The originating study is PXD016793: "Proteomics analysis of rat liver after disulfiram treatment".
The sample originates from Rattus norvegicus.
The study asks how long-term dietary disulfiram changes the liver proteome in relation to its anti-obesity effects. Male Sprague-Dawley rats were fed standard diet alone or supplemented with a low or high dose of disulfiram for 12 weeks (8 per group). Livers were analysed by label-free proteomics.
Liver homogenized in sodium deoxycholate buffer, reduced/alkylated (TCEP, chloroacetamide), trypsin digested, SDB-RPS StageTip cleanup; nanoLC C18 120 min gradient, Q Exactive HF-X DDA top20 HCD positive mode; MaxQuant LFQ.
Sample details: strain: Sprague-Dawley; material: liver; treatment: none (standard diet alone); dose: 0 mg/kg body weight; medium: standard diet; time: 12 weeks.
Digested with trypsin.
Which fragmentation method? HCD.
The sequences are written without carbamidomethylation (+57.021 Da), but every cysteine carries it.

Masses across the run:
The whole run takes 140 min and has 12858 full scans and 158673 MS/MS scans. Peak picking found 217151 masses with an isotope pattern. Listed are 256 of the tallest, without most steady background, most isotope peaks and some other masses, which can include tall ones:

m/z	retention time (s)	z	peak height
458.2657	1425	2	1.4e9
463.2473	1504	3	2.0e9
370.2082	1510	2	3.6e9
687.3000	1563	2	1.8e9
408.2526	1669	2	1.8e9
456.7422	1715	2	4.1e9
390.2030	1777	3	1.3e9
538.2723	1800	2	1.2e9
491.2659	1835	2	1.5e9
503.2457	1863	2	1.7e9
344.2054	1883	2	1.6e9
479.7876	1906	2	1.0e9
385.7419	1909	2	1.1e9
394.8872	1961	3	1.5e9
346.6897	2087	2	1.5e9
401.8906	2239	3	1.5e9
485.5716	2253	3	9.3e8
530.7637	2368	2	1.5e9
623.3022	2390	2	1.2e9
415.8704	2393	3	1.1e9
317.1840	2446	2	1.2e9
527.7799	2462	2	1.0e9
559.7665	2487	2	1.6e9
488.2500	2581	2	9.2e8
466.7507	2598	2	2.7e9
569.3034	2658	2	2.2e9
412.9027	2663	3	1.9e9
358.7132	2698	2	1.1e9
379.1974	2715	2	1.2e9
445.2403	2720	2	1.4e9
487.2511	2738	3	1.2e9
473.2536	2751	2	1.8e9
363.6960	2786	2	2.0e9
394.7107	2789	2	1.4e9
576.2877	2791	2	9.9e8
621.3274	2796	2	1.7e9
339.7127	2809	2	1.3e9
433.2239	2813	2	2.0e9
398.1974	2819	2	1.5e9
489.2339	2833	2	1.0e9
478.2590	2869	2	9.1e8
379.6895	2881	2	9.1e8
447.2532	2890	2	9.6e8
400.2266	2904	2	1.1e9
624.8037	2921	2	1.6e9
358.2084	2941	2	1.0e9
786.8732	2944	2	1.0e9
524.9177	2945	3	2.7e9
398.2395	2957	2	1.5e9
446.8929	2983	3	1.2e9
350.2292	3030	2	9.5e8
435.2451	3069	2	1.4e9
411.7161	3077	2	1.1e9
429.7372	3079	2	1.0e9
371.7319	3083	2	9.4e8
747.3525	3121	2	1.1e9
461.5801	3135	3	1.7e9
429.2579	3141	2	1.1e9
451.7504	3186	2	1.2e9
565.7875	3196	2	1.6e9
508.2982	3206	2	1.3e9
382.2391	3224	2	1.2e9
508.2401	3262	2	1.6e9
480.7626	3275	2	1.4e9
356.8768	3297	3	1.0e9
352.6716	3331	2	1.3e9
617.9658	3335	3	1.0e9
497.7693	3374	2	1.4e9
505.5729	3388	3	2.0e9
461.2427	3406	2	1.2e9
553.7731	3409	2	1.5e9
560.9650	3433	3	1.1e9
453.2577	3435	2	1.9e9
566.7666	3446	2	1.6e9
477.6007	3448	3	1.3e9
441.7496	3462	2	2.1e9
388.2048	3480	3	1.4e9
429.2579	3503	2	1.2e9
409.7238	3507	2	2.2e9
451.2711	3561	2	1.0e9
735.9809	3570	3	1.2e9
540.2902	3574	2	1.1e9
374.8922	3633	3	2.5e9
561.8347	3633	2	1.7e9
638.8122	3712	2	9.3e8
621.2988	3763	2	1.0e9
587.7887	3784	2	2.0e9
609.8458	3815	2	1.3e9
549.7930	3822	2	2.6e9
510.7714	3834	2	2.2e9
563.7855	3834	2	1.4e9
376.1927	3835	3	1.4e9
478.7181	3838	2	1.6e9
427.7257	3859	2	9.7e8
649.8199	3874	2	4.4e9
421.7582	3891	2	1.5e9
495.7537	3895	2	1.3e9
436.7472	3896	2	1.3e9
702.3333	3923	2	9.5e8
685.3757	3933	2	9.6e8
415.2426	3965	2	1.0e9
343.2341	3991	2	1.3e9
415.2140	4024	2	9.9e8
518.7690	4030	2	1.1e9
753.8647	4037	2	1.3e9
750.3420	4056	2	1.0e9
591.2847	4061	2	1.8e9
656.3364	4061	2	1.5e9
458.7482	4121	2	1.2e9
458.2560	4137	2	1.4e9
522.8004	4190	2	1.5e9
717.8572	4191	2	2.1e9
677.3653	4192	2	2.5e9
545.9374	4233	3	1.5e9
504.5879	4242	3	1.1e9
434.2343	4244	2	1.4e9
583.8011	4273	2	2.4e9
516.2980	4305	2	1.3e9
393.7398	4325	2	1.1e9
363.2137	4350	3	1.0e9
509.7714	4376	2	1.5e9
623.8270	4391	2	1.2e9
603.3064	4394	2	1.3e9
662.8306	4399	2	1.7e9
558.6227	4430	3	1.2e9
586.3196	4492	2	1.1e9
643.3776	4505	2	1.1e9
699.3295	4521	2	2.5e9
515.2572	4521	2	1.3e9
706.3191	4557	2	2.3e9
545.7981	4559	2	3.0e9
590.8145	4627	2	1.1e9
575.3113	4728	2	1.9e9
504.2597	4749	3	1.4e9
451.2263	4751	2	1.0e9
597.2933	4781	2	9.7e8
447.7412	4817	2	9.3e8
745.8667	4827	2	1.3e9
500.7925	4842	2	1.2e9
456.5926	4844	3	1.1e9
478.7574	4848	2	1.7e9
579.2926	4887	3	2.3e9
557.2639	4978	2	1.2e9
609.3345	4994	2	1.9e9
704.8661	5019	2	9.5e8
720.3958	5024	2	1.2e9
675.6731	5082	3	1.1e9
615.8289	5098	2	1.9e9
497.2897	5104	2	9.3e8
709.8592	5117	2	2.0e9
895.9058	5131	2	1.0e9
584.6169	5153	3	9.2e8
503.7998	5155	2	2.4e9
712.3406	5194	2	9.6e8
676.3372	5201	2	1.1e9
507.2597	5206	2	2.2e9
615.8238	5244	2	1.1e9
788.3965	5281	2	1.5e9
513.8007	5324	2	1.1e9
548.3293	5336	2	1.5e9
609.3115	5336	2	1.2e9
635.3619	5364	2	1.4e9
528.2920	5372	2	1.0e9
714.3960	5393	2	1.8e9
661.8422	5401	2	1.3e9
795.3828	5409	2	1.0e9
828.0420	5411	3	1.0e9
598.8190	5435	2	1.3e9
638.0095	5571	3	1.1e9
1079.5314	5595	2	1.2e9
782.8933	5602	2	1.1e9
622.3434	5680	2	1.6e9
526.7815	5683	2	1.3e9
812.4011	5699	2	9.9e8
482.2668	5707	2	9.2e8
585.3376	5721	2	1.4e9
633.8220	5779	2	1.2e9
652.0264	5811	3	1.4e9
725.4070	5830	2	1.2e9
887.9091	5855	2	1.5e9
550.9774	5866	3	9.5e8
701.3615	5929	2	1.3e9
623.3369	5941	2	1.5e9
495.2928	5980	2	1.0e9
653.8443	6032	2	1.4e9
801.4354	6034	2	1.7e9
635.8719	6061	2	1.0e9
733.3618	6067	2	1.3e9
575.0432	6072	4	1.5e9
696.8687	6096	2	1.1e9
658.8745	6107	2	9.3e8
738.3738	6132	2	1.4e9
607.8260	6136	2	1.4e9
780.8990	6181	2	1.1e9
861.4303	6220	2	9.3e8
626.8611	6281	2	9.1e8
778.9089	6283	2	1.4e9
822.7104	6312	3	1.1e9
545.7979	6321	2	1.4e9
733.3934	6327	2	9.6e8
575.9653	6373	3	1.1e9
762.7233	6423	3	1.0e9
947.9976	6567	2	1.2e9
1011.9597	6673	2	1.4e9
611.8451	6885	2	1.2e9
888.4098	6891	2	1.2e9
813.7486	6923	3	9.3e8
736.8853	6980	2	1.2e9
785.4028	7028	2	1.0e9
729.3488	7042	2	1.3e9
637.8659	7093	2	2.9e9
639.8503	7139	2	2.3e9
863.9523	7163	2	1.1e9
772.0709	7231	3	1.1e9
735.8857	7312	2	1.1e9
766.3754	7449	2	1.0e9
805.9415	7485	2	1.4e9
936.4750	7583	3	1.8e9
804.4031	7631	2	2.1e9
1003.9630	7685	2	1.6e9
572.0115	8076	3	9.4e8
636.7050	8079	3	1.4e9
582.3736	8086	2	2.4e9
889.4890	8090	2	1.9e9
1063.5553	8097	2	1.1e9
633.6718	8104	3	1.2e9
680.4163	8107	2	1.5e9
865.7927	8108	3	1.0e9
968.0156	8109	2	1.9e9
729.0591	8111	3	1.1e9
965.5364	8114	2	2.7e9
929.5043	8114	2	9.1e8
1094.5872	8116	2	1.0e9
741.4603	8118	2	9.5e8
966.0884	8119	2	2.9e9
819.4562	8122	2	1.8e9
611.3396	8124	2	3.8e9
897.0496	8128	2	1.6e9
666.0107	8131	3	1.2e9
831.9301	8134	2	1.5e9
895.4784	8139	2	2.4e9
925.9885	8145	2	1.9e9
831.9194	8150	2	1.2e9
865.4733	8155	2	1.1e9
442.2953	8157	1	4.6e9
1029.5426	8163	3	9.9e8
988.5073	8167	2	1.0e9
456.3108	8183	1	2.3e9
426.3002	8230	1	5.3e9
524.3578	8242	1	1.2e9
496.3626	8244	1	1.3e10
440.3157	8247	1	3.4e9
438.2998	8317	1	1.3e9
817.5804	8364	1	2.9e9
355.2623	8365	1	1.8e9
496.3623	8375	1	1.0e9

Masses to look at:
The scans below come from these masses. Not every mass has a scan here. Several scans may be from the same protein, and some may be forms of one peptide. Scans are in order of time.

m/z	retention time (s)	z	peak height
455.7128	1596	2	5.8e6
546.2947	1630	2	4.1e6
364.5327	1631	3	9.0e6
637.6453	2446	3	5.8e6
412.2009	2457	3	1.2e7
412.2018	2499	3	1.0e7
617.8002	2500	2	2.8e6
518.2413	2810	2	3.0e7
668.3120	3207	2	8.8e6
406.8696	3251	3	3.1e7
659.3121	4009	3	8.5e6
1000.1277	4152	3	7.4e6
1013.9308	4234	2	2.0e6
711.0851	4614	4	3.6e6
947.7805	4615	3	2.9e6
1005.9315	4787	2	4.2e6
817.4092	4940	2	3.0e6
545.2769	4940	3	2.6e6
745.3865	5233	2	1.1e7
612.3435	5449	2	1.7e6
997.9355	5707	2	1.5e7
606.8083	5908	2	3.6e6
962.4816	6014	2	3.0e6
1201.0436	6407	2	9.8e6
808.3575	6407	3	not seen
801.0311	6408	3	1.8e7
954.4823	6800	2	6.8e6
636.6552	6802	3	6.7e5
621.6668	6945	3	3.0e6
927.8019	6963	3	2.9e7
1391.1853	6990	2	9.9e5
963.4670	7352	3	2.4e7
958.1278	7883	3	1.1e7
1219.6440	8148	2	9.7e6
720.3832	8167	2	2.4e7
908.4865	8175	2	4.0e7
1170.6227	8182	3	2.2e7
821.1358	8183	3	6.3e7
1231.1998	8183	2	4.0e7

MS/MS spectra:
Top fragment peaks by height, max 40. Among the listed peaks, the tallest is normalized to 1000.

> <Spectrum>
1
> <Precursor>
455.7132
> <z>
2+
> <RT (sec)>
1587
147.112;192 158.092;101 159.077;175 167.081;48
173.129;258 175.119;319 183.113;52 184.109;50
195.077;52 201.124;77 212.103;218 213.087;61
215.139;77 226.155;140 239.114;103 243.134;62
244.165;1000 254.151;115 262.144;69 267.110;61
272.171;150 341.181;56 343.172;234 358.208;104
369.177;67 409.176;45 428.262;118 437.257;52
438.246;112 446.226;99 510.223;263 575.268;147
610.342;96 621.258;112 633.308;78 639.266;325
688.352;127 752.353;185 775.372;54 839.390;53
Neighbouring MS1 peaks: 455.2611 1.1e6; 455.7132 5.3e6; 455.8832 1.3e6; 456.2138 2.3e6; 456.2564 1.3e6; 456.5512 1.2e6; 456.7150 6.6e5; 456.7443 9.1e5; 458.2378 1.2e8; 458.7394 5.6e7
Fragment assignments: 244.165 (a3) | 639.266 (y5) | 510.223 (y4) | 173.129 (int SL-CO) | 147.112 (y1) | 752.353 (y6) | 159.077 (b2) | 575.268 (y5-CH4SO) | 688.352 (y6-CH4SO) | 254.151 (b3-H2O) | 621.258 (y5-H2O) | 446.226 (y4-CH4SO) | 215.139 (int LE-CO) | 201.124 (int SL) | 262.144 (y2) | 243.134 (int LE) | 839.390 (y7) | 183.113 (int SL-H2O) | 409.176 (y3)
ID: ASLETM[Oxidation]DK 99%

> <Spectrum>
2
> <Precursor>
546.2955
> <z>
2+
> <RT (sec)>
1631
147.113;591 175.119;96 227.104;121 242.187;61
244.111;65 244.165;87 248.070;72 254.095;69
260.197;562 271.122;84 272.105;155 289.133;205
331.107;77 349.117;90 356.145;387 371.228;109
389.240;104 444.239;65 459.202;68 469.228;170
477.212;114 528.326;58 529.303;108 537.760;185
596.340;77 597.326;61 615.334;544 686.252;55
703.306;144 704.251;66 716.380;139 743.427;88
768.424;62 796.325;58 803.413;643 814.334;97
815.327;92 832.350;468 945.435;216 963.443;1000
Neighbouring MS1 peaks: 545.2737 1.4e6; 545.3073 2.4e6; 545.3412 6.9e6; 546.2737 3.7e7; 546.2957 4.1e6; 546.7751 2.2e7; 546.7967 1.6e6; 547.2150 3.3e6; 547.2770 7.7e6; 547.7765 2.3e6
Fragment assignments: 147.113 (y1) | 244.165 (y2) | 596.340 (y6) | 444.239 (y9-H2O²⁺) | 768.424 (y8)
ID: SVHTAPGPTPK 90%
Probably co-isolated: KCSTPEEIK (2+), giving 260.197 (y2) | 289.133 (b2) | 389.240 (y3) | 477.212 (b4) | 615.334 (y5) | 703.306 (b6) | 716.380 (y6) | 803.413 (y7) | 832.350 (b7) | 945.435 (b8) | 963.443 (y8)

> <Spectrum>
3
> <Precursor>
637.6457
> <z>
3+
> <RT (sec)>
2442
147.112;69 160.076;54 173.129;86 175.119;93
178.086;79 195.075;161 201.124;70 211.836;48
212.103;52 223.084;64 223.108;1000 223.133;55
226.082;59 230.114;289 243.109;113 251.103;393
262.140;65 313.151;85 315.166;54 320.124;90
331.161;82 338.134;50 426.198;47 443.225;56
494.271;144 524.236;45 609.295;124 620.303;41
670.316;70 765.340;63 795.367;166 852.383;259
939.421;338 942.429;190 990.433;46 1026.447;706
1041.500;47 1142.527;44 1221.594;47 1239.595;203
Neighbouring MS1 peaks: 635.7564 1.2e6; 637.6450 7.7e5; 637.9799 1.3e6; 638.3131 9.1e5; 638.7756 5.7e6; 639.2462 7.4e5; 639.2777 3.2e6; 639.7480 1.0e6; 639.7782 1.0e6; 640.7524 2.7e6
Fragment assignments: 230.114 (b2) | 1239.595 (y12) | 942.429 (y9) | 313.151 (b3-H2O) | 331.161 (b3) | 670.316 (y6) | 147.112 (y1) | 262.140 (y2) | 443.225 (int QTVN) | 315.166 (int TVN) | 212.103 (b2-H2O) | 1221.594 (y12-H2O) | 1041.500 (y10) | 620.303 (y12²⁺)
ID: TQTVNQPTVGSQHDGVDK 99%

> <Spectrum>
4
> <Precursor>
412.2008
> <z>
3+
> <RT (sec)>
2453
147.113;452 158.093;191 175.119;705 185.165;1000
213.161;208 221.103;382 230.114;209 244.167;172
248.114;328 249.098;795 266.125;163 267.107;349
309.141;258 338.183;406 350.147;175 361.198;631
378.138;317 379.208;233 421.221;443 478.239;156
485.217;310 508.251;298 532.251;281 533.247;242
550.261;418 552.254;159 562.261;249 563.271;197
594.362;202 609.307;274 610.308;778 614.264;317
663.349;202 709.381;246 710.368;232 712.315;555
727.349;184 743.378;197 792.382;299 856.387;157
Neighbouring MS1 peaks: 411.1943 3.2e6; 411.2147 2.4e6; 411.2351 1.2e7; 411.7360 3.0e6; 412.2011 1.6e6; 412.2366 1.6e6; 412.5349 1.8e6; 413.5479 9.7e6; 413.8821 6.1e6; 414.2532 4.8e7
Fragment assignments: 175.119 (y1) | 361.198 (b3-H2O) | 421.221 (y3-CH4SO) | 550.261 (y4-CH4SO) | 338.183 (y2) | 614.264 (y4) | 485.217 (y3) | 508.251 (b4) | 379.208 (b3) | 663.349 (y5-CH4SO) | 158.093 (y1-NH3) | 727.349 (y5) | 552.254 (y8-H2O²⁺) | 856.387 (y6)
ID: LQHEIEM[Oxidation]YR 99%

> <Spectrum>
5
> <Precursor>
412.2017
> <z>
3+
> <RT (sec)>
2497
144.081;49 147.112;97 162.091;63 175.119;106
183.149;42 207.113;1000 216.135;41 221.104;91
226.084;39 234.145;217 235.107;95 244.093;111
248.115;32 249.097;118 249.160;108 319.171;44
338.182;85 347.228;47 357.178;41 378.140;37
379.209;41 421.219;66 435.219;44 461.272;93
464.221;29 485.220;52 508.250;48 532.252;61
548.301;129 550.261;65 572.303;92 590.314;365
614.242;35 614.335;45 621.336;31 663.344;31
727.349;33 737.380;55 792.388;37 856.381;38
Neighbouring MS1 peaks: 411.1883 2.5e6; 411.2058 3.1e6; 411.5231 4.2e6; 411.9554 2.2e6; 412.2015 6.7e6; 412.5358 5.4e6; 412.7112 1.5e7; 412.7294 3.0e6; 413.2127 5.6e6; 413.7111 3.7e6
Same precursor as scan 4. Recurring here: that scan's b3, b4, y1, y2, y3, y5 and y6.
Fragment assignments: 175.119 (y1) | 338.182 (y2) | 421.219 (y3-CH4SO) | 550.261 (y4-CH4SO) | 485.220 (y3) | 508.250 (b4) | 379.209 (b3) | 856.381 (y6) | 792.388 (y6-CH4SO) | 727.349 (y5) | 621.336 (b5) | 663.344 (y5-CH4SO)
ID: LQHEIEM[Oxidation]YR 90%

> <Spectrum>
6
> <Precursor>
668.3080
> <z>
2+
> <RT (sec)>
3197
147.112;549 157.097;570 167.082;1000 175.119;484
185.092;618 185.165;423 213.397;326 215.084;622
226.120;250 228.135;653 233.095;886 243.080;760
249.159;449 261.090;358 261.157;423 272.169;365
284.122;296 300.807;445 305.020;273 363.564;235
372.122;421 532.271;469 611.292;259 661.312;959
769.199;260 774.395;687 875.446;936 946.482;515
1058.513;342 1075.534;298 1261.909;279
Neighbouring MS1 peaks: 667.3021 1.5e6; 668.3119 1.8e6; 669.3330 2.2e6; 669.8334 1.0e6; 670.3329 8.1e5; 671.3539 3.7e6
Fragment assignments: 661.312 (y6) | 875.446 (y8) | 233.095 (a2) | 243.080 (b2-H2O) | 774.395 (y7) | 147.112 (y1) | 946.482 (y9) | 532.271 (y5) | 372.122 (b3-H2O) | 261.090 (b2) | 1075.534 (y10)
ID: EMEATIEGEAQK 99%

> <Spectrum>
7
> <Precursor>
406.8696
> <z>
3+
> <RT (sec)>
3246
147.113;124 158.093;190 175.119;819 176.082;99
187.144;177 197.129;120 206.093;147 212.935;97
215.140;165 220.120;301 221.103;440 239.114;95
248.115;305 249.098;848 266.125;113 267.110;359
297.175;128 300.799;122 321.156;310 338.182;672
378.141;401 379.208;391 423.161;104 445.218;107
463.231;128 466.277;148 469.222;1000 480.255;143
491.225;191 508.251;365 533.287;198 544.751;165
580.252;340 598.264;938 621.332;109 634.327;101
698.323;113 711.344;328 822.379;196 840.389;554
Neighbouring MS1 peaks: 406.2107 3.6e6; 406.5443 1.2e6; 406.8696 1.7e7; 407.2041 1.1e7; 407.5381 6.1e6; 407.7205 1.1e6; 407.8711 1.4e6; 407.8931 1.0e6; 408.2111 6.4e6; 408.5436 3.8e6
Compared with scan 4, the neutral mass is about 15.99 Da lighter. Shared peaks include that scan's b3, b4, y1 and y2. Shifted by that mass: scan 4's y3 to 469.222, y4 to 598.264, y5 to 711.344, y6 to 840.389.
Fragment assignments: 469.222 (y3) | 598.264 (y4) | 249.098 (int HE-H2O) | 175.119 (y1) | 338.182 (y2) | 840.389 (y6) | 379.208 (b3) | 508.251 (b4) | 267.110 (int HE) | 580.252 (y4-H2O) | 711.344 (y5) | 321.156 (y2-NH3) | 822.379 (y6-H2O) | 491.225 (b4-NH3) | 158.093 (y1-NH3) | 480.255 (a4) | 266.125 (int QH) | 621.332 (b5) | 239.114 (int HE-CO)
ID: LQHEIEMYR 99%

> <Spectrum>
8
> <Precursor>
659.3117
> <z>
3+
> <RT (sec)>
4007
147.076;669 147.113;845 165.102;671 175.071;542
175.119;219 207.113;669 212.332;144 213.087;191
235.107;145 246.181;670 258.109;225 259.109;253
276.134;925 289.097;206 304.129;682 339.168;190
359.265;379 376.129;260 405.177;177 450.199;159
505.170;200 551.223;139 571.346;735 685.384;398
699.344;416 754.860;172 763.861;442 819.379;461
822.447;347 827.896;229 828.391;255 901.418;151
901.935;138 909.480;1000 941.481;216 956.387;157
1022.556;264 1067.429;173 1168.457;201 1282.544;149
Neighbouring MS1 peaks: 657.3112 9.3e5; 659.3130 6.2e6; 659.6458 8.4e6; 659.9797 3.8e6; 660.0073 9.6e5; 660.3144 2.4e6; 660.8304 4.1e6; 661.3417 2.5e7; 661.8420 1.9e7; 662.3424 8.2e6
Fragment assignments: 909.480 (y8) | 276.134 (int FQ) | 147.113 (y1) | 571.346 (y5) | 304.129 (b3-H2O) | 246.181 (y2) | 147.076 (a2) | 207.113 (int SF-CO) | 175.071 (b2) | 819.379 (y14-NH3²⁺) | 763.861 (y13²⁺) | 699.344 (y12²⁺) | 685.384 (y6) | 359.265 (y3) | 822.447 (y7) | 1022.556 (y9) | 376.129 (int SCQ) | 828.391 (y14²⁺+i) | 827.896 (y14²⁺) | 258.109 (int QE) | 289.097 (int CQ) | 505.170 (int QESC) | 213.087 (int PD) | 405.177 (int FQE) | 754.860 (y13-H2O²⁺) | 450.199 (b4) | 901.418 (y15²⁺) | 235.107 (int SF)
ID: SSFQESCQISHNPDIVK 99%

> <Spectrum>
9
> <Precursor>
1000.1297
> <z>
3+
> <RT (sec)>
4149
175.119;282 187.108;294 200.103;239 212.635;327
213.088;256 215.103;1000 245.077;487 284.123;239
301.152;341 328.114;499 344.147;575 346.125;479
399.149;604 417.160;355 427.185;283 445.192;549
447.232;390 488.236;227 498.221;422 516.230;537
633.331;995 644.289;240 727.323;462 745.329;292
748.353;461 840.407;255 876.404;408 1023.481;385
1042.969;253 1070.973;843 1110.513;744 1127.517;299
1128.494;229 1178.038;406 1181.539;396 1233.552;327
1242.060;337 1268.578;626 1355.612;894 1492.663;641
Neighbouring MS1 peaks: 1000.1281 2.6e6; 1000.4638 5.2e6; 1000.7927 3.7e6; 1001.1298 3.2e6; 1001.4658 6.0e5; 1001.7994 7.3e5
Fragment assignments: 215.103 (b2) | 633.331 (y6) | 1355.612 (y13) | 1070.973 (y21²⁺) | 1110.513 (y10) | 1492.663 (y14) | 1268.578 (y12) | 344.147 (b3) | 445.192 (b4) | 516.230 (b5) | 328.114 (int DET-H2O) | 245.077 (int DE) | 346.125 (int DET) | 727.323 (b7-H2O) | 748.353 (y7) | 498.221 (b5-H2O) | 876.404 (y8) | 1178.038 (y23²⁺) | 1181.539 (y11) | 447.232 (y4) | 1023.481 (y9) | 417.160 (int DETA) | 301.152 (int TAQ) | 1242.060 (y24²⁺) | 1233.552 (y24-NH3²⁺) | 1127.517 (y22²⁺) | 187.108 (a2) | 745.329 (b7) | 427.185 (b4-H2O) | 175.119 (y1) | 840.407 (b8-H2O) | 644.289 (b6) | 200.103 (int AQ) | 488.236 (a5)
ID: VDETAQTLGSSTSTQHSSASFQDSVNASR 99%

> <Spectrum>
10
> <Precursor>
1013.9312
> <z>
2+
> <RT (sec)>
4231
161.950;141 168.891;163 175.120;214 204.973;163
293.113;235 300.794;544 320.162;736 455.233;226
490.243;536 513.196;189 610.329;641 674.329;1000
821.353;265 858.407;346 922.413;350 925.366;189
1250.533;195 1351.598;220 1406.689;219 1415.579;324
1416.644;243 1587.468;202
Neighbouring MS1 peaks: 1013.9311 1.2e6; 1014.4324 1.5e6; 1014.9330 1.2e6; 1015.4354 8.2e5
Fragment assignments: 674.329 (y6) | 320.162 (b3) | 610.329 (y6-CH4SO) | 490.243 (y4) | 922.413 (y8) | 1415.579 (y12) | 821.353 (y7) | 293.113 (int YE) | 1351.598 (y12-CH4SO) | 175.120 (y1) | 925.366 (b8-NH3) | 513.196 (int GYYE)
ID: VGYYETDNYTM[Oxidation]PSPAM[Oxidation]R 90%

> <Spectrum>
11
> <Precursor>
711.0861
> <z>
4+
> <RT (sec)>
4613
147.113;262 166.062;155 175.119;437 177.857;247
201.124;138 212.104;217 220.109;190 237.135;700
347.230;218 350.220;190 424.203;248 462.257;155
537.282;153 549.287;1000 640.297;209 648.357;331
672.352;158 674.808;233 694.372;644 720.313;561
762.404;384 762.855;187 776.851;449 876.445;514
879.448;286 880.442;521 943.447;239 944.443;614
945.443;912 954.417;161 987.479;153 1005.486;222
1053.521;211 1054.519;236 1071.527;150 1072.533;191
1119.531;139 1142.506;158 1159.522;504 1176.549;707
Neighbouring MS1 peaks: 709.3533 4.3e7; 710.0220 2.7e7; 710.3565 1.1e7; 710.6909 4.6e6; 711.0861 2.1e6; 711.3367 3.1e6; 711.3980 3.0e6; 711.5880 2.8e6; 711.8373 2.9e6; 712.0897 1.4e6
Fragment assignments: 549.287 (y5) | 1176.549 (y11) | 720.313 (b13²⁺) | 876.445 (y8) | 1159.522 (y11-NH3) | 776.851 (b14²⁺) | 762.404 (y7) | 648.357 (y6) | 147.113 (y1) | 1005.486 (y9) | 347.230 (y3) | 212.104 (b2) | 640.297 (b12²⁺) | 954.417 (b9) | 462.257 (y4) | 987.479 (y9-H2O) | 1119.531 (y10) | 201.124 (int SI)
ID: NPEGQGPHHPVECLIGNENNVSDSIK 99%

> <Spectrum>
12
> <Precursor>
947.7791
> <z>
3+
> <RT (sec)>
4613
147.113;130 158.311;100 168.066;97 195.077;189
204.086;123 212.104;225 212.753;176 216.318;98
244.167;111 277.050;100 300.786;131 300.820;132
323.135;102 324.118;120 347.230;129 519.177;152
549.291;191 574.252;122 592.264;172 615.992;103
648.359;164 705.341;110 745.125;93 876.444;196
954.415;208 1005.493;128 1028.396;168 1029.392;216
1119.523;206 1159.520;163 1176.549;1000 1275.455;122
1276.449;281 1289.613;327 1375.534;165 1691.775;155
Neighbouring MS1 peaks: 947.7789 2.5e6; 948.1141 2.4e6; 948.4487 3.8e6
The same neutral mass as scan 11, at another charge and at about the same time. Shared peaks include that scan's y1, y3, y5, y6, y8, y9, y10 and y11.
Fragment assignments: 1176.549 (y11) | 1289.613 (y12) | 212.104 (b2) | 954.415 (b9) | 1119.523 (y10) | 876.444 (y8) | 549.291 (y5) | 195.077 (b2-NH3) | 648.359 (y6) | 1159.520 (y11-NH3) | 1691.775 (y15) | 147.113 (y1) | 347.230 (y3) | 1005.493 (y9) | 324.118 (b3-NH3) | 323.135 (b3-H2O)
ID: NPEGQGPHHPVECLIGNENNVSDSIK 90%

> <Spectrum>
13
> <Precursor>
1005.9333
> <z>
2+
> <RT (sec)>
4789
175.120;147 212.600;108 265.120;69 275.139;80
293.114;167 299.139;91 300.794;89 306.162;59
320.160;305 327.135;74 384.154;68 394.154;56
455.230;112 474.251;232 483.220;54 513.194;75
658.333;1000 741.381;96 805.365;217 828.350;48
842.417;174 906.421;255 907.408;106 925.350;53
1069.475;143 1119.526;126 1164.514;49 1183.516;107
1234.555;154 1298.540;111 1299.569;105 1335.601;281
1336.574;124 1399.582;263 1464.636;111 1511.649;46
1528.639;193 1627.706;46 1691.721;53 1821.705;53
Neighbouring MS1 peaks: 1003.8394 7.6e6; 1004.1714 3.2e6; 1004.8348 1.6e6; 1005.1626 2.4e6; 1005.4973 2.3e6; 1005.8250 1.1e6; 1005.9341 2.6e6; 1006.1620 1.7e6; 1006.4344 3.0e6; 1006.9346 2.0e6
Against scan 10, this peptide measures about 16.00 Da lighter. The peaks in common include scan 10's b3 and y1. Moved by the same mass: scan 10's y4 to 474.251, y6 to 658.333, y7 to 805.365, y8 to 906.421, y12 to 1399.582.
Fragment assignments: 658.333 (y6) | 320.160 (b3) | 1335.601 (y12-CH4SO) | 1399.582 (y12) | 906.421 (y8) | 474.251 (y4) | 805.365 (y7) | 1528.639 (y13) | 842.417 (y8-CH4SO) | 293.114 (int YE) | 1234.555 (y11-CH4SO) | 175.120 (y1) | 1069.475 (y9) | 1119.526 (y10-CH4SO) | 455.230 (a4) | 1298.540 (y11) | 1464.636 (y13-CH4SO) | 1183.516 (y10) | 299.139 (int YY-CO) | 513.194 (int GYYE) | 327.135 (int YY) | 265.120 (int YT) | 384.154 (int GYY) | 306.162 (y2) | 483.220 (b4) | 925.350 (b8-NH3) | 1691.721 (y14) | 828.350 (b7) | 1627.706 (y14-CH4SO)
ID: VGYYETDNYTM[Oxidation]PSPAMR 99%

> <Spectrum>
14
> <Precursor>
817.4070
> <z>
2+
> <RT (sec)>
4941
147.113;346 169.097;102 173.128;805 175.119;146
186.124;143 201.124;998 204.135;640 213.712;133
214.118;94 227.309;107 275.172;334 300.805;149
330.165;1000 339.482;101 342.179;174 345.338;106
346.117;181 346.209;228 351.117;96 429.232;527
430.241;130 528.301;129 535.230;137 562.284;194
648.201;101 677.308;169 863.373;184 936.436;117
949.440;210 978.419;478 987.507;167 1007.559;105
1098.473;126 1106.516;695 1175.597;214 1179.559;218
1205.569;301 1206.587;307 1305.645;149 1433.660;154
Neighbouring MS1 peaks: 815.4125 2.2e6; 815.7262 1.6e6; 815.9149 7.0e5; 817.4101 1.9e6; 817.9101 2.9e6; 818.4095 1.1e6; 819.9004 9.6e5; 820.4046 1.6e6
Fragment assignments: 330.165 (b3) | 201.124 (b2) | 173.128 (a2) | 1106.516 (y10) | 204.135 (y2) | 429.232 (b4) | 978.419 (y9) | 147.113 (y1) | 275.172 (y3) | 1205.569 (y11) | 346.209 (y4) | 562.284 (y6) | 677.308 (y7) | 186.124 (y2-H2O) | 528.301 (b5)
ID: SLEVVKDWDSEAAGK 99%

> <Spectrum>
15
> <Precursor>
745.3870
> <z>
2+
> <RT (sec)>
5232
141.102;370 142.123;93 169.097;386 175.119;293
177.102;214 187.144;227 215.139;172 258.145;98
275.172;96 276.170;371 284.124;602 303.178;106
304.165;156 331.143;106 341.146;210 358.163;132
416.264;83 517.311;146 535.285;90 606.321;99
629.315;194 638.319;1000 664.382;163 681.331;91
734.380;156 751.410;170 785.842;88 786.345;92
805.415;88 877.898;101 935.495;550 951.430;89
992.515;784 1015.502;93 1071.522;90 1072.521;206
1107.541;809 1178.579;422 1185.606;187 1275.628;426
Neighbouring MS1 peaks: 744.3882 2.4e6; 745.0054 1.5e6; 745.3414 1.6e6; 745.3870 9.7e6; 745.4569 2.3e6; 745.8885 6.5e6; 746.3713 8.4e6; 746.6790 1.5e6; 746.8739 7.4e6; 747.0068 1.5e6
Fragment assignments: 638.319 (y12²⁺) | 1107.541 (y10) | 992.515 (y9) | 284.124 (int PAD) | 935.495 (y8) | 1275.628 (y12) | 1178.579 (y11) | 169.097 (int PA) | 141.102 (int PA-CO) | 175.119 (y1) | 187.144 (a2) | 341.146 (int PADG) | 629.315 (y12-H2O²⁺) | 215.139 (b2) | 751.410 (y6) | 664.382 (y5) | 734.380 (y6-NH3) | 517.311 (y4) | 303.178 (y2) | 416.264 (y3)
ID: LTPADGPSSFTLQR 99%

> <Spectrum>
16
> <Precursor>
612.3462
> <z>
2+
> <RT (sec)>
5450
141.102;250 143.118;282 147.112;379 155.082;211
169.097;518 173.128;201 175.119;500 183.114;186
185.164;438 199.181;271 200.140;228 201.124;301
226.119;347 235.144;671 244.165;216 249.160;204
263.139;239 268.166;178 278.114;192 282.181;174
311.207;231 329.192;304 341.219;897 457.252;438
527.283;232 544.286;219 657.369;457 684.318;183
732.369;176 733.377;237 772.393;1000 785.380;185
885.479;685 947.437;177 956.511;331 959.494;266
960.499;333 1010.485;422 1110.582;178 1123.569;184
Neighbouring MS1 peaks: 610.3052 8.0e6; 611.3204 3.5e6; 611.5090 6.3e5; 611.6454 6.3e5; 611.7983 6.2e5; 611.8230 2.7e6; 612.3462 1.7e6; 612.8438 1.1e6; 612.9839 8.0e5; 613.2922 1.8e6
Fragment assignments: 772.393 (y7) | 885.479 (y8) | 175.119 (y1) | 657.369 (y6) | 226.119 (int GPA) | 956.511 (y9) | 329.192 (y3) | 143.118 (a2) | 527.283 (y10²⁺) | 544.286 (y5) | 1110.582 (y11) | 268.166 (b3) | 282.181 (int PAL)
ID: LGPALDLNTPGR 90%

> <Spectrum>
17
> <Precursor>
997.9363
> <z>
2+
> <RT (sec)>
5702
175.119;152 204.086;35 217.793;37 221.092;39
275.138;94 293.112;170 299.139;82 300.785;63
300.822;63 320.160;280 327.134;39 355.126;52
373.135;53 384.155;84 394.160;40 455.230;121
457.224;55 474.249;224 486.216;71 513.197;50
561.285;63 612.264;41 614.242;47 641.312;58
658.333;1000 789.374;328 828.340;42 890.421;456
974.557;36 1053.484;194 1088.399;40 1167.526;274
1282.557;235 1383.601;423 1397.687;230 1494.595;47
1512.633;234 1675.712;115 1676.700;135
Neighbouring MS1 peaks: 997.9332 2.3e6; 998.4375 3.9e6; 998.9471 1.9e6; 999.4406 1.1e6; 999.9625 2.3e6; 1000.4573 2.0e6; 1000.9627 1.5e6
Relative to scan 13, this peptide measures about 15.99 Da lighter. Recurring here: scan 13's b3, b7, y1, y4 and y6. Moved by the same mass: that scan's y7 to 789.374, y8 to 890.421, y9 to 1053.484, y10 to 1167.526, y11 to 1282.557.
Fragment assignments: 658.333 (y6) | 890.421 (y8) | 1383.601 (y12) | 789.374 (y7) | 320.160 (b3) | 1167.526 (y10) | 1282.557 (y11) | 1512.633 (y13) | 474.249 (y4) | 1053.484 (y9) | 293.112 (int YE) | 175.119 (y1) | 1675.712 (y14) | 384.155 (int GYY) | 299.139 (int YY-CO) | 561.285 (y5) | 641.312 (y6-NH3) | 457.224 (y4-NH3) | 513.197 (int GYYE) | 828.340 (b7) | 612.264 (b5) | 394.160 (int YET) | 327.134 (int YY) | 221.092 (int GY)
ID: VGYYETDNYTMPSPAMR 99%

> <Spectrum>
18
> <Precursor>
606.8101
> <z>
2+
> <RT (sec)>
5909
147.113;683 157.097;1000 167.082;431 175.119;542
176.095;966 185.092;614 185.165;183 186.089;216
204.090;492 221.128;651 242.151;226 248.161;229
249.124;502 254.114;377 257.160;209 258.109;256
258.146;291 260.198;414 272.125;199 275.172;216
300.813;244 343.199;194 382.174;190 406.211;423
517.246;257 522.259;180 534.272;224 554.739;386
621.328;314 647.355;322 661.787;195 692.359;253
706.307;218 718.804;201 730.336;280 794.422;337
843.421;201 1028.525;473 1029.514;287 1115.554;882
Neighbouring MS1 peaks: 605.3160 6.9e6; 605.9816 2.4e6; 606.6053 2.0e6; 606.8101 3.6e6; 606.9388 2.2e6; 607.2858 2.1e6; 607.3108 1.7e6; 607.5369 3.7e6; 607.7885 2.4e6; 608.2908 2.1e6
Fragment assignments: 157.097 (a2) | 1115.554 (y9) | 147.113 (y1) | 185.092 (b2) | 1028.525 (y8) | 167.082 (b2-H2O) | 406.211 (y3) | 254.114 (b3-H2O) | 794.422 (y6) | 647.355 (y5) | 258.146 (y2-NH3) | 517.246 (y4-NH3) | 242.151 (int LQ) | 534.272 (y4) | 275.172 (y2) | 257.160 (y2-H2O) | 272.125 (b3) | 382.174 (int SFF)
ID: PSSFFLQMQK 99%

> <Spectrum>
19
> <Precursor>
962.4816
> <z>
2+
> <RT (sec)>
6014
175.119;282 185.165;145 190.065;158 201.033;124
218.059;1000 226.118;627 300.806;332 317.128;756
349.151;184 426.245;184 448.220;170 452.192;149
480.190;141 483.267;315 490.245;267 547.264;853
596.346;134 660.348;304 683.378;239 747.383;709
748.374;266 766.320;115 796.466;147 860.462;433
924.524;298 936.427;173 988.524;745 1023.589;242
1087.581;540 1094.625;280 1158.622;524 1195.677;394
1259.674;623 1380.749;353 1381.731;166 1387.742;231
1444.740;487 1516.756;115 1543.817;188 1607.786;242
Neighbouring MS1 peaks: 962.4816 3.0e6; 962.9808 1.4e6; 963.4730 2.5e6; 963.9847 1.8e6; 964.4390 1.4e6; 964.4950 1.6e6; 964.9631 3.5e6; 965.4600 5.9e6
Fragment assignments: 218.059 (b2) | 547.264 (y5) | 317.128 (b3) | 988.524 (y9) | 747.383 (y7) | 1259.674 (y12) | 1087.581 (y10) | 1158.622 (y11) | 1444.740 (y14) | 860.462 (y8) | 1195.677 (y12-CH4SO) | 1380.749 (y14-CH4SO) | 483.267 (y5-CH4SO) | 660.348 (y6) | 924.524 (y9-CH4SO) | 175.119 (y1) | 1094.625 (y11-CH4SO) | 490.245 (y4) | 1023.589 (y10-CH4SO) | 683.378 (y7-CH4SO) | 1387.742 (y13) | 1543.817 (y15-CH4SO) | 349.151 (int YGQ) | 426.245 (y4-CH4SO) | 936.427 (b9) | 448.220 (int VYGQ) | 190.065 (a2) | 796.466 (y8-CH4SO) | 480.190 (b4) | 766.320 (b7)
ID: GCVYGQTAVQLSLGPM[Oxidation]AR 90%

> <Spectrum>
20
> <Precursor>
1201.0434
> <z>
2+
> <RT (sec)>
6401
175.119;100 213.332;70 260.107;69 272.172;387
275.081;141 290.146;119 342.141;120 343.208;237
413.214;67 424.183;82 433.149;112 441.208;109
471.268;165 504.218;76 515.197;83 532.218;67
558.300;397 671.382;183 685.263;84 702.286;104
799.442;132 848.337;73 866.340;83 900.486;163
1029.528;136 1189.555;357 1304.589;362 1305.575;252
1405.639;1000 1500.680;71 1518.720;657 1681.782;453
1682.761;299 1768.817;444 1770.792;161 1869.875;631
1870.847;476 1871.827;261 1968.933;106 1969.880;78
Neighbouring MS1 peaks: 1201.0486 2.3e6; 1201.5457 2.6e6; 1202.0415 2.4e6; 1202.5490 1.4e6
Fragment assignments: 1405.639 (y12) | 1518.720 (y13) | 1869.875 (y16) | 1681.782 (y14) | 1768.817 (y15) | 558.300 (y5) | 272.172 (y2) | 1304.589 (y11) | 1189.555 (y10) | 343.208 (y3) | 671.382 (y6) | 471.268 (y4) | 900.486 (y8) | 275.081 (int NC) | 1029.528 (y9) | 799.442 (y7) | 433.149 (b4) | 1968.933 (y17) | 702.286 (b7-H2O) | 175.119 (y1) | 515.197 (b5-NH3) | 866.340 (b8-NH3) | 260.107 (int CV) | 532.218 (b5)
ID: GTNCVTSYLTDCETQLSQAPR 99%

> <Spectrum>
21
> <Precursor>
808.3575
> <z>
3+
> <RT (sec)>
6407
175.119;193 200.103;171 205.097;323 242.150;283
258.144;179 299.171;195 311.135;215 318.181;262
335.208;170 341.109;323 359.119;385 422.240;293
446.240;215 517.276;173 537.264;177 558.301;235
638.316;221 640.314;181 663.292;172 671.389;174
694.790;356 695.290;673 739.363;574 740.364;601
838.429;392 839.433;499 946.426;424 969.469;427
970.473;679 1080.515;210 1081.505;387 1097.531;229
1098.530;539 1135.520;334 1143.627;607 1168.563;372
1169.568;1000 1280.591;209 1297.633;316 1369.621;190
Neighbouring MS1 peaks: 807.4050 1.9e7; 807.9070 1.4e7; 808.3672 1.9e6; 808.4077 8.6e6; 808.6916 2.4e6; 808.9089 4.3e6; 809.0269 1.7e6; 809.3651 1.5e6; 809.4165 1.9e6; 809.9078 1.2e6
Fragment assignments: 946.426 (y16²⁺) | 558.301 (y5) | 175.119 (y1) | 671.389 (y6)
ID: GTNCVTSYLTDCETQLSQAPR with a sodium ion in place of a proton (+21.982 Da) (unlocalised) 40%

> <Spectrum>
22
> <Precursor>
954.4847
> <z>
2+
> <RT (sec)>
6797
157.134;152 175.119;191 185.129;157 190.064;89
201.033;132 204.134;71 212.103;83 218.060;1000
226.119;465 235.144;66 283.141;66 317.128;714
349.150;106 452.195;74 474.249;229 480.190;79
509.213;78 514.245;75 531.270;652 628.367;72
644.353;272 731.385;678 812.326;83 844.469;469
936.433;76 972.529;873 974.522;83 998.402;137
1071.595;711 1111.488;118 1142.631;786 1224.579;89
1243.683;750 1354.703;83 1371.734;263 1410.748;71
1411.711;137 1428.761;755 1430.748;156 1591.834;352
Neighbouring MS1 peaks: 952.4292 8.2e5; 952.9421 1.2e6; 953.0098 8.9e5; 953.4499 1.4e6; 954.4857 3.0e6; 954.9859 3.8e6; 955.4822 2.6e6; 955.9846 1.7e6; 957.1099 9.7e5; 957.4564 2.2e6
Compared with scan 19, the neutral mass is about 15.99 Da lighter. Shared peaks include scan 19's b2, b3, b4 and y1. Shifted by that mass: scan 19's y4 to 474.249, y5 to 531.270, y6 to 644.353, y7 to 731.385, y8 to 844.469.
Fragment assignments: 218.060 (b2) | 972.529 (y9) | 1142.631 (y11) | 1428.761 (y14) | 1243.683 (y12) | 317.128 (b3) | 1071.595 (y10) | 731.385 (y7) | 531.270 (y5) | 844.469 (y8) | 1591.834 (y15) | 644.353 (y6) | 1371.734 (y13) | 474.249 (y4) | 175.119 (y1) | 349.150 (int YGQ) | 190.064 (a2) | 1354.703 (y13-NH3) | 480.190 (b4) | 514.245 (y5-NH3) | 452.195 (a4) | 1410.748 (y14-H2O)
ID: GCVYGQTAVQLSLGPMAR 90%

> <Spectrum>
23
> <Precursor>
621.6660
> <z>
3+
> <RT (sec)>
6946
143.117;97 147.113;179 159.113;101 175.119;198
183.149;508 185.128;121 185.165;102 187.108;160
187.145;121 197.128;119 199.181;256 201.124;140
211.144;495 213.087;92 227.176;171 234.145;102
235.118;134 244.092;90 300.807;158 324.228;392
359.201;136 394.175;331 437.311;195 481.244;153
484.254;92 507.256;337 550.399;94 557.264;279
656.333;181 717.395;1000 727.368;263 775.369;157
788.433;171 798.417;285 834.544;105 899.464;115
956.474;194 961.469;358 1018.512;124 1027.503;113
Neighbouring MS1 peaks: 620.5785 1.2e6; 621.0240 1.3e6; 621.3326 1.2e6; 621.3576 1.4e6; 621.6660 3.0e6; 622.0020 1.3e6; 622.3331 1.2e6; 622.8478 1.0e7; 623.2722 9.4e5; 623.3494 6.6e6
Fragment assignments: 717.395 (y6) | 324.228 (int PII) | 961.469 (b9) | 507.256 (y4) | 394.175 (y3) | 147.113 (y1) | 788.433 (y7) | 187.108 (b2) | 481.244 (b9²⁺) | 359.201 (y6²⁺) | 234.145 (y2) | 159.113 (a2)
ID: VSPHSPLQDLAPIICSK isolated at M+1 99%

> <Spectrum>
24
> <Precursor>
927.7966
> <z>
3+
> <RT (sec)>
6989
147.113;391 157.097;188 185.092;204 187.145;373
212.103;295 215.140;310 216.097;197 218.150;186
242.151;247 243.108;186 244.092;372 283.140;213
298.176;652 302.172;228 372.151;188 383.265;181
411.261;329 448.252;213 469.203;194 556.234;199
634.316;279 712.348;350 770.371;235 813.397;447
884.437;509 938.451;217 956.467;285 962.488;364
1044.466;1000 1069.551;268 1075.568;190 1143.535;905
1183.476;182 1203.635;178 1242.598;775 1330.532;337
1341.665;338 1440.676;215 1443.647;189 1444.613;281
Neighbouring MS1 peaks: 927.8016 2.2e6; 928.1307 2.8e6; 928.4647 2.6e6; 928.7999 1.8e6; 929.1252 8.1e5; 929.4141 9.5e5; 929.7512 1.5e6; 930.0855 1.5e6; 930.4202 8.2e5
Fragment assignments: 1044.466 (y9) | 1143.535 (y10) | 1242.598 (y11) | 298.176 (int LSP) | 884.437 (y8) | 813.397 (y7) | 147.113 (y1) | 187.145 (a2) | 244.092 (int NE) | 712.348 (y6) | 1341.665 (y12) | 215.140 (b2) | 212.103 (int PN) | 956.467 (b9) | 1069.551 (b10) | 242.151 (int IQ) | 770.371 (b7) | 302.172 (b3) | 938.451 (b9-H2O) | 1440.676 (b13) | 185.092 (int SP) | 556.234 (int PNQES) | 216.097 (int NE-CO) | 469.203 (int PNQE) | 157.097 (int SP-CO) | 372.151 (int NQE) | 243.108 (int NQ)
ID: TLSPNQESVIQNEVVVCATSTDYVK 99%

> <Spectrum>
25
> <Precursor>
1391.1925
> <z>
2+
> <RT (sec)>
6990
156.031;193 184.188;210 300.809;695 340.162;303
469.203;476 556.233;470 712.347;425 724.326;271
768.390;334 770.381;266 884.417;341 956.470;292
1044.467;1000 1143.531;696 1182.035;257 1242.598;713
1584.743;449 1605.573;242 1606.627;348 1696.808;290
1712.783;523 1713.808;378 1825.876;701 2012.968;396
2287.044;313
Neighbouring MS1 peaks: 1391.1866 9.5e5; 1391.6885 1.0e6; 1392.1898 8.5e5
Same neutral mass as scan 24, at another charge and at about the same time. Recurring here: that scan's b7, b9, y6, y9, y10 and y11.
Fragment assignments: 1044.467 (y9) | 1242.598 (y11) | 1825.876 (y16) | 1143.531 (y10) | 1712.783 (y15) | 469.203 (int PNQE) | 556.233 (int PNQES) | 1584.743 (y14) | 712.347 (y6) | 340.162 (int PNQ) | 956.470 (b9) | 770.381 (b7)
ID: TLSPNQESVIQNEVVVCATSTDYVK 90%

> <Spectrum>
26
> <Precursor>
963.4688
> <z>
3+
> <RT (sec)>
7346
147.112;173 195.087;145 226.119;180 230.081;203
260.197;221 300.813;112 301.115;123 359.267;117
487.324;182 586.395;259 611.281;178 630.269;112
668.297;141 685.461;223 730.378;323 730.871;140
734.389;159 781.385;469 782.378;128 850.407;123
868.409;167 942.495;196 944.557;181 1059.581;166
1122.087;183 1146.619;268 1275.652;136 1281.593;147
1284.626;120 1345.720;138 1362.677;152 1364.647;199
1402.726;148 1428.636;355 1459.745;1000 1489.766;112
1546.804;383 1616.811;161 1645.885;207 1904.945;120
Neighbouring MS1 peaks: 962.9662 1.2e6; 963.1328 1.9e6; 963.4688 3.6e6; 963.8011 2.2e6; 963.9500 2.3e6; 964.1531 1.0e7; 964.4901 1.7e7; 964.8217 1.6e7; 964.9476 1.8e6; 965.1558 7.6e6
Fragment assignments: 1459.745 (y13) | 781.385 (b8) | 1428.636 (b14) | 730.378 (y13²⁺) | 1146.619 (y10) | 586.395 (y5) | 685.461 (y6) | 260.197 (y2) | 1364.647 (b14-CH4SO) | 487.324 (y4) | 944.557 (y8) | 611.281 (b6) | 147.112 (y1) | 868.409 (b9) | 1059.581 (y9) | 1362.677 (y12) | 1281.593 (b13) | 195.087 (b2) | 668.297 (b7) | 1275.652 (y11) | 850.407 (b9-H2O) | 301.115 (int NEG) | 359.267 (y3)
ID: GHDSTLGLSLNEGM[Oxidation]PSESDCVVVQVLK isolated at M+1 99%

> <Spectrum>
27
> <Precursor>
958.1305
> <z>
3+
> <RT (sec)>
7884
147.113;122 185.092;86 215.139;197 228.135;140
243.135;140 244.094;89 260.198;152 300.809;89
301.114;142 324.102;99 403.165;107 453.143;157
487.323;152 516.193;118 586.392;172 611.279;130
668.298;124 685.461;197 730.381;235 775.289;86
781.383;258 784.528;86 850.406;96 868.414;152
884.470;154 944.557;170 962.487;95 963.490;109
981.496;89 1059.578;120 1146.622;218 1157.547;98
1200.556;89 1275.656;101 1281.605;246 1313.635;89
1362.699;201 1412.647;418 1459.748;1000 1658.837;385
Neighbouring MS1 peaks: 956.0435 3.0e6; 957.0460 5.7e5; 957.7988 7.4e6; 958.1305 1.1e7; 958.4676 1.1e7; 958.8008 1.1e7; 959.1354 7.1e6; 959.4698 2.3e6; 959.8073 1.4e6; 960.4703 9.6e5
Fragment assignments: 1459.748 (y13) | 1412.647 (b14) | 781.383 (b8) | 1281.605 (b13) | 730.381 (y13²⁺) | 1146.622 (y10) | 1362.699 (y12) | 215.139 (int TL) | 685.461 (y6) | 586.392 (y5) | 944.557 (y8) | 868.414 (b9) | 260.198 (y2) | 487.323 (y4) | 301.114 (int NEG) | 228.135 (int LN) | 611.279 (b6) | 668.298 (b7) | 147.113 (y1) | 1059.578 (y9) | 516.193 (int PSESD) | 963.490 (b10-H2O) | 1275.656 (y11) | 850.406 (b9-H2O) | 244.094 (int NE) | 981.496 (b10) | 185.092 (int PS) | 784.528 (y7)
ID: GHDSTLGLSLNEGMPSESDCVVVQVLK isolated at M+1 99%

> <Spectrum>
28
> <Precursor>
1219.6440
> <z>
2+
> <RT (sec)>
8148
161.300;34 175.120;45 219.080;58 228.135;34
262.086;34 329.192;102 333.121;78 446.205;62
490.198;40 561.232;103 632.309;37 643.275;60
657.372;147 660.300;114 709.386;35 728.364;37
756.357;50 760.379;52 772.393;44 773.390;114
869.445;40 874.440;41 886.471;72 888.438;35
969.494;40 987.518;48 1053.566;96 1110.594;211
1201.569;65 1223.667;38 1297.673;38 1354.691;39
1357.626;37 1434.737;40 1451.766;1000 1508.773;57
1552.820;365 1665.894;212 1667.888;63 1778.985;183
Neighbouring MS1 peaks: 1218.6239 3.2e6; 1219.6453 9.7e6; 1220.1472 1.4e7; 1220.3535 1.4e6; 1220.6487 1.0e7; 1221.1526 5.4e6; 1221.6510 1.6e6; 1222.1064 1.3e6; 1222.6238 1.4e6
Compared with scan 16, the neutral mass is about 1214.60 Da heavier. Recurring here: that scan's y1, y3, y6, y7 and y11.
Fragment assignments: 1451.766 (y14) | 1552.820 (y15) | 1665.894 (y16) | 1110.594 (y11) | 1778.985 (y17) | 657.372 (y6) | 660.300 (b6) | 773.390 (b7) | 561.232 (b5) | 329.192 (y3) | 1053.566 (y10) | 333.121 (b3) | 886.471 (b8) | 446.205 (b4) | 643.275 (b6-NH3) | 219.080 (b2) | 756.357 (b7-NH3) | 987.518 (b9) | 175.120 (y1) | 772.393 (y7) | 490.198 (int M[Oxidation]NLD) | 869.445 (b8-NH3) | 969.494 (b9-H2O) | 1434.737 (y14-NH3) | 1354.691 (y13) | 1223.667 (y12) | 632.309 (a6) | 709.386 (b7-CH4SO) | 228.135 (int NL) | 262.086 (int M[Oxidation]N)
ID: AM[Oxidation]NLDVLLTPMLGPALDLNTPGR 99%

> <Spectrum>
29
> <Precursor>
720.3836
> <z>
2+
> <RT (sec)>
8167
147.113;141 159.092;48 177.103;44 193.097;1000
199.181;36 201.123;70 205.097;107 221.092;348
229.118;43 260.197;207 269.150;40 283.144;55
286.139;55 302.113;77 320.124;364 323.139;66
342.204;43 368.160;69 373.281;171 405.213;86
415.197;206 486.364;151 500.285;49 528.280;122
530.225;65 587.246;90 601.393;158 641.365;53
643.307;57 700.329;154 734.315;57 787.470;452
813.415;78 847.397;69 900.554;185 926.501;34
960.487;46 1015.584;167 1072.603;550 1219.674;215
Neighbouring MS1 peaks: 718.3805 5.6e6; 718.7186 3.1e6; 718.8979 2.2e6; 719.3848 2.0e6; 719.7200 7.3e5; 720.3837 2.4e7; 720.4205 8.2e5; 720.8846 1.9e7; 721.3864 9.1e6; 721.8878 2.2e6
Fragment assignments: 193.097 (a2) | 1072.603 (y9) | 787.470 (y6) | 320.124 (int FGD) | 221.092 (b2) | 1219.674 (y10) | 260.197 (y2) | 415.197 (int DIW) | 900.554 (y7) | 373.281 (y3) | 1015.584 (y8) | 601.393 (y5) | 486.364 (y4) | 147.113 (y1) | 528.280 (int IWDI) | 205.097 (int FG) | 302.113 (int WD) | 201.123 (int DI-CO) | 368.160 (b3) | 530.225 (int DIWD) | 286.139 (int GDI) | 159.092 (imm W) | 177.103 (int FG-CO) | 342.204 (int DII) | 229.118 (int DI)
ID: GYFGDIWDIILK 99%

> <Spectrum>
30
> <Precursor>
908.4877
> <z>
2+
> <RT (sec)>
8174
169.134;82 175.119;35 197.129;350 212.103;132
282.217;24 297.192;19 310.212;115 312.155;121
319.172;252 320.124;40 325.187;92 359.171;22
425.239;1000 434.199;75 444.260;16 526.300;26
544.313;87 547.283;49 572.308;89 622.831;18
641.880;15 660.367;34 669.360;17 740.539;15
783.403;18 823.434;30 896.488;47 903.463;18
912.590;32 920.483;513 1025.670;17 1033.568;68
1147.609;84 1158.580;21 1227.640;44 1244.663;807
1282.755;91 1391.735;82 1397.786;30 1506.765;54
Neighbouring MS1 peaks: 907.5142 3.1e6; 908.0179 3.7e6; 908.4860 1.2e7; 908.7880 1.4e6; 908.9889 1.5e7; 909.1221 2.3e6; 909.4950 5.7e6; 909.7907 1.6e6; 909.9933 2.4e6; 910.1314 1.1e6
Fragment assignments: 1282.755 (y11) | 320.124 (b3) | 175.119 (y1) | 912.590 (y8) | 1397.786 (y12) | 1025.670 (y9) | 740.539 (y6) | 641.880 (y11²⁺)
ID: GDFVDPCLGDLILILR 90%

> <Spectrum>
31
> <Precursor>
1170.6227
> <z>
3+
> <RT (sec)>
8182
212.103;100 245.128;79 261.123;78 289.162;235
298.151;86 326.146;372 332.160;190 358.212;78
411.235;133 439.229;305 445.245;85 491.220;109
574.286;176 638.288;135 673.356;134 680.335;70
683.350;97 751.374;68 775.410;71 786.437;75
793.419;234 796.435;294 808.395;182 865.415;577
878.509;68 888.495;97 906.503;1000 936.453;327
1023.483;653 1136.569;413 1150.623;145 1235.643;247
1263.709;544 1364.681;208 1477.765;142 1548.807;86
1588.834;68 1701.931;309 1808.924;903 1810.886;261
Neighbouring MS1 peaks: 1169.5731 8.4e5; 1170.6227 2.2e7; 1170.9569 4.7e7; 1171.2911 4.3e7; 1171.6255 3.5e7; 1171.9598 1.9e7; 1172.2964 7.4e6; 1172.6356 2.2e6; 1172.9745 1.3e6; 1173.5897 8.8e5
Fragment assignments: 906.503 (b9) | 1808.924 (y18) | 1023.483 (y11) | 865.415 (y9) | 1263.709 (b12) | 1136.569 (y12) | 326.146 (int PNN) | 936.453 (y10) | 1701.931 (b16) | 439.229 (int LPNN) | 1235.643 (y13) | 289.162 (y3) | 793.419 (b8) | 1364.681 (y14) | 332.160 (int PYA) | 808.395 (y8) | 574.286 (int PYALE) | 1150.623 (b11) | 1477.765 (y15) | 638.288 (y6) | 673.356 (int PYALEV) | 491.220 (y5) | 212.103 (int PN) | 683.350 (int PFLPNN) | 888.495 (b9-H2O) | 1548.807 (y16) | 445.245 (int IPYA) | 245.128 (int PF) | 261.123 (int PY) | 358.212 (int IPF) | 775.410 (b8-H2O) | 680.335 (b7) | 878.509 (a9) | 1588.834 (b15) | 751.374 (y7)
ID: LEAAGHTLIPFLPNNIPYALEVLSAGGLFSDGGR 99%

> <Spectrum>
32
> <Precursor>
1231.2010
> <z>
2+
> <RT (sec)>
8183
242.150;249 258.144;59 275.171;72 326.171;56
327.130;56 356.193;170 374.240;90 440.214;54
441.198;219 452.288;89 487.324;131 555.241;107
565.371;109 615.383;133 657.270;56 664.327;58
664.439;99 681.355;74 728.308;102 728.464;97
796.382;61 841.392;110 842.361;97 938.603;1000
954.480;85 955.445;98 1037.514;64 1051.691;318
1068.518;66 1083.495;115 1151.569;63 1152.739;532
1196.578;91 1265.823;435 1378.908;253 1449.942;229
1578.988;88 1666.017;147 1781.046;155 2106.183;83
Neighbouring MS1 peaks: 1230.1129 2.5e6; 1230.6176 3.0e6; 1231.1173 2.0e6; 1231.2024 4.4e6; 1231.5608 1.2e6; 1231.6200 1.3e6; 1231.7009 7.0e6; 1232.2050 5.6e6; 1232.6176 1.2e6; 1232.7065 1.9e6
Fragment assignments: 938.603 (y8) | 1152.739 (y10) | 1265.823 (y11) | 1051.691 (y9) | 1378.908 (y12) | 242.150 (b2) | 1449.942 (y13) | 441.198 (int PDLD) | 356.193 (b3) | 1781.046 (y16) | 1666.017 (y15) | 615.383 (y5) | 487.324 (y4) | 1083.495 (b10) | 565.371 (int PLLQL) | 664.439 (int PLLQLV) | 728.464 (y6) | 1196.578 (b11) | 374.240 (y3) | 452.288 (int PLLQ) | 1578.988 (y14) | 681.355 (b6) | 275.171 (y2) | 796.382 (b7) | 258.144 (y2-NH3) | 664.327 (b6-NH3) | 657.270 (int PDLDSE) | 327.130 (int NPD) | 326.171 (int PDL) | 440.214 (int NPDL)
ID: LQNPDLDSEALLTLPLLQLVQK 99%

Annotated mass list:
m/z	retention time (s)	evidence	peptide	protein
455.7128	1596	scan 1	ASLETM[Oxidation]DK	Faah
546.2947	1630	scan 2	SVHTAPGPTPK	Cobll1
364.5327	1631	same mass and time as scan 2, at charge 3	SVHTAPGPTPK	Cobll1
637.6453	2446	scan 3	TQTVNQPTVGSQHDGVDK	Cobll1
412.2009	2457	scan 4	LQHEIEM[Oxidation]YR	Faah
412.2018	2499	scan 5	LQHEIEM[Oxidation]YR	Faah
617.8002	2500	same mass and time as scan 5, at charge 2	LQHEIEM[Oxidation]YR	Faah
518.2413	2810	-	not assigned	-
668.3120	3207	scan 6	EMEATIEGEAQK	Cobll1
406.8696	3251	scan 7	LQHEIEMYR	Faah
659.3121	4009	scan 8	SSFQESCQISHNPDIVK	Cobll1
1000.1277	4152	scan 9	VDETAQTLGSSTSTQHSSASFQDSVNASR	Cobll1
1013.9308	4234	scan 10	VGYYETDNYTM[Oxidation]PSPAM[Oxidation]R	Faah
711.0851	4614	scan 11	NPEGQGPHHPVECLIGNENNVSDSIK	Cobll1
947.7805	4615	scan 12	NPEGQGPHHPVECLIGNENNVSDSIK	Cobll1
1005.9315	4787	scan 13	VGYYETDNYTM[Oxidation]PSPAMR	Faah
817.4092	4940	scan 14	SLEVVKDWDSEAAGK	Cobll1
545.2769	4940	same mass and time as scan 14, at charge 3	SLEVVKDWDSEAAGK	Cobll1
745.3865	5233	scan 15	LTPADGPSSFTLQR	Cobll1
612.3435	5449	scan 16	LGPALDLNTPGR	Faah
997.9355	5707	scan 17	VGYYETDNYTMPSPAMR	Faah
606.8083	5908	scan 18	PSSFFLQMQK	Cobll1
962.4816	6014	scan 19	GCVYGQTAVQLSLGPM[Oxidation]AR	Faah
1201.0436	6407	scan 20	GTNCVTSYLTDCETQLSQAPR	Faah
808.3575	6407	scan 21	GTNCVTSYLTDCETQLSQAPR, carrying a sodium ion in place of a proton (+21.982 Da) at an undetermined site (only a guess)	Faah, if the peptide is right
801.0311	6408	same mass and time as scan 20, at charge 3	GTNCVTSYLTDCETQLSQAPR	Faah
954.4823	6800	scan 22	GCVYGQTAVQLSLGPMAR	Faah
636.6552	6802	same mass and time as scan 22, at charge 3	GCVYGQTAVQLSLGPMAR	Faah
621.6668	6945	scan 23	VSPHSPLQDLAPIICSK isolated at M+1	Cobll1
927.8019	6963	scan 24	TLSPNQESVIQNEVVVCATSTDYVK	Cobll1
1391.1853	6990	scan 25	TLSPNQESVIQNEVVVCATSTDYVK	Cobll1
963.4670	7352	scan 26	GHDSTLGLSLNEGM[Oxidation]PSESDCVVVQVLK isolated at M+1	Faah
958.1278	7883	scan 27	GHDSTLGLSLNEGMPSESDCVVVQVLK isolated at M+1	Faah
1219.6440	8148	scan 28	AM[Oxidation]NLDVLLTPMLGPALDLNTPGR	Faah
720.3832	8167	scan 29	GYFGDIWDIILK	Faah
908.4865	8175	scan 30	GDFVDPCLGDLILILR	Faah
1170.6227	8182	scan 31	LEAAGHTLIPFLPNNIPYALEVLSAGGLFSDGGR	Faah
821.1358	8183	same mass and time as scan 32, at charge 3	LQNPDLDSEALLTLPLLQLVQK	Faah
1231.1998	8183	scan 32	LQNPDLDSEALLTLPLLQLVQK	Faah

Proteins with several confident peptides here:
- Scans 1, 4, 5, 7, 10, 13, 16, 17, 19, 20, 22, 26, 27, 28, 29, 30, 31 and 32: 12 peptides of Fatty-acid amide hydrolase 1 (Faah, P97612). These scans cover residues 50-57, 64-85, 110-130, 149-175, 268-285, 327-343, 353-386, 394-409, 447-455, 464-486 and 525-536 of its 579 residues. Scan 21 may belong here too.
- Scans 2, 3, 6, 8, 9, 11, 12, 14, 15, 18, 23, 24 and 25: 11 peptides of Cordon-bleu WH2 repeat protein-like 1 (Cobll1, A0ABK0LX00). These scans cover residues 223-239, 290-306, 553-578, 582-606, 611-622, 699-727, 812-826, 934-943, 957-967, 1205-1222 and 1236-1249 of its 1310 residues.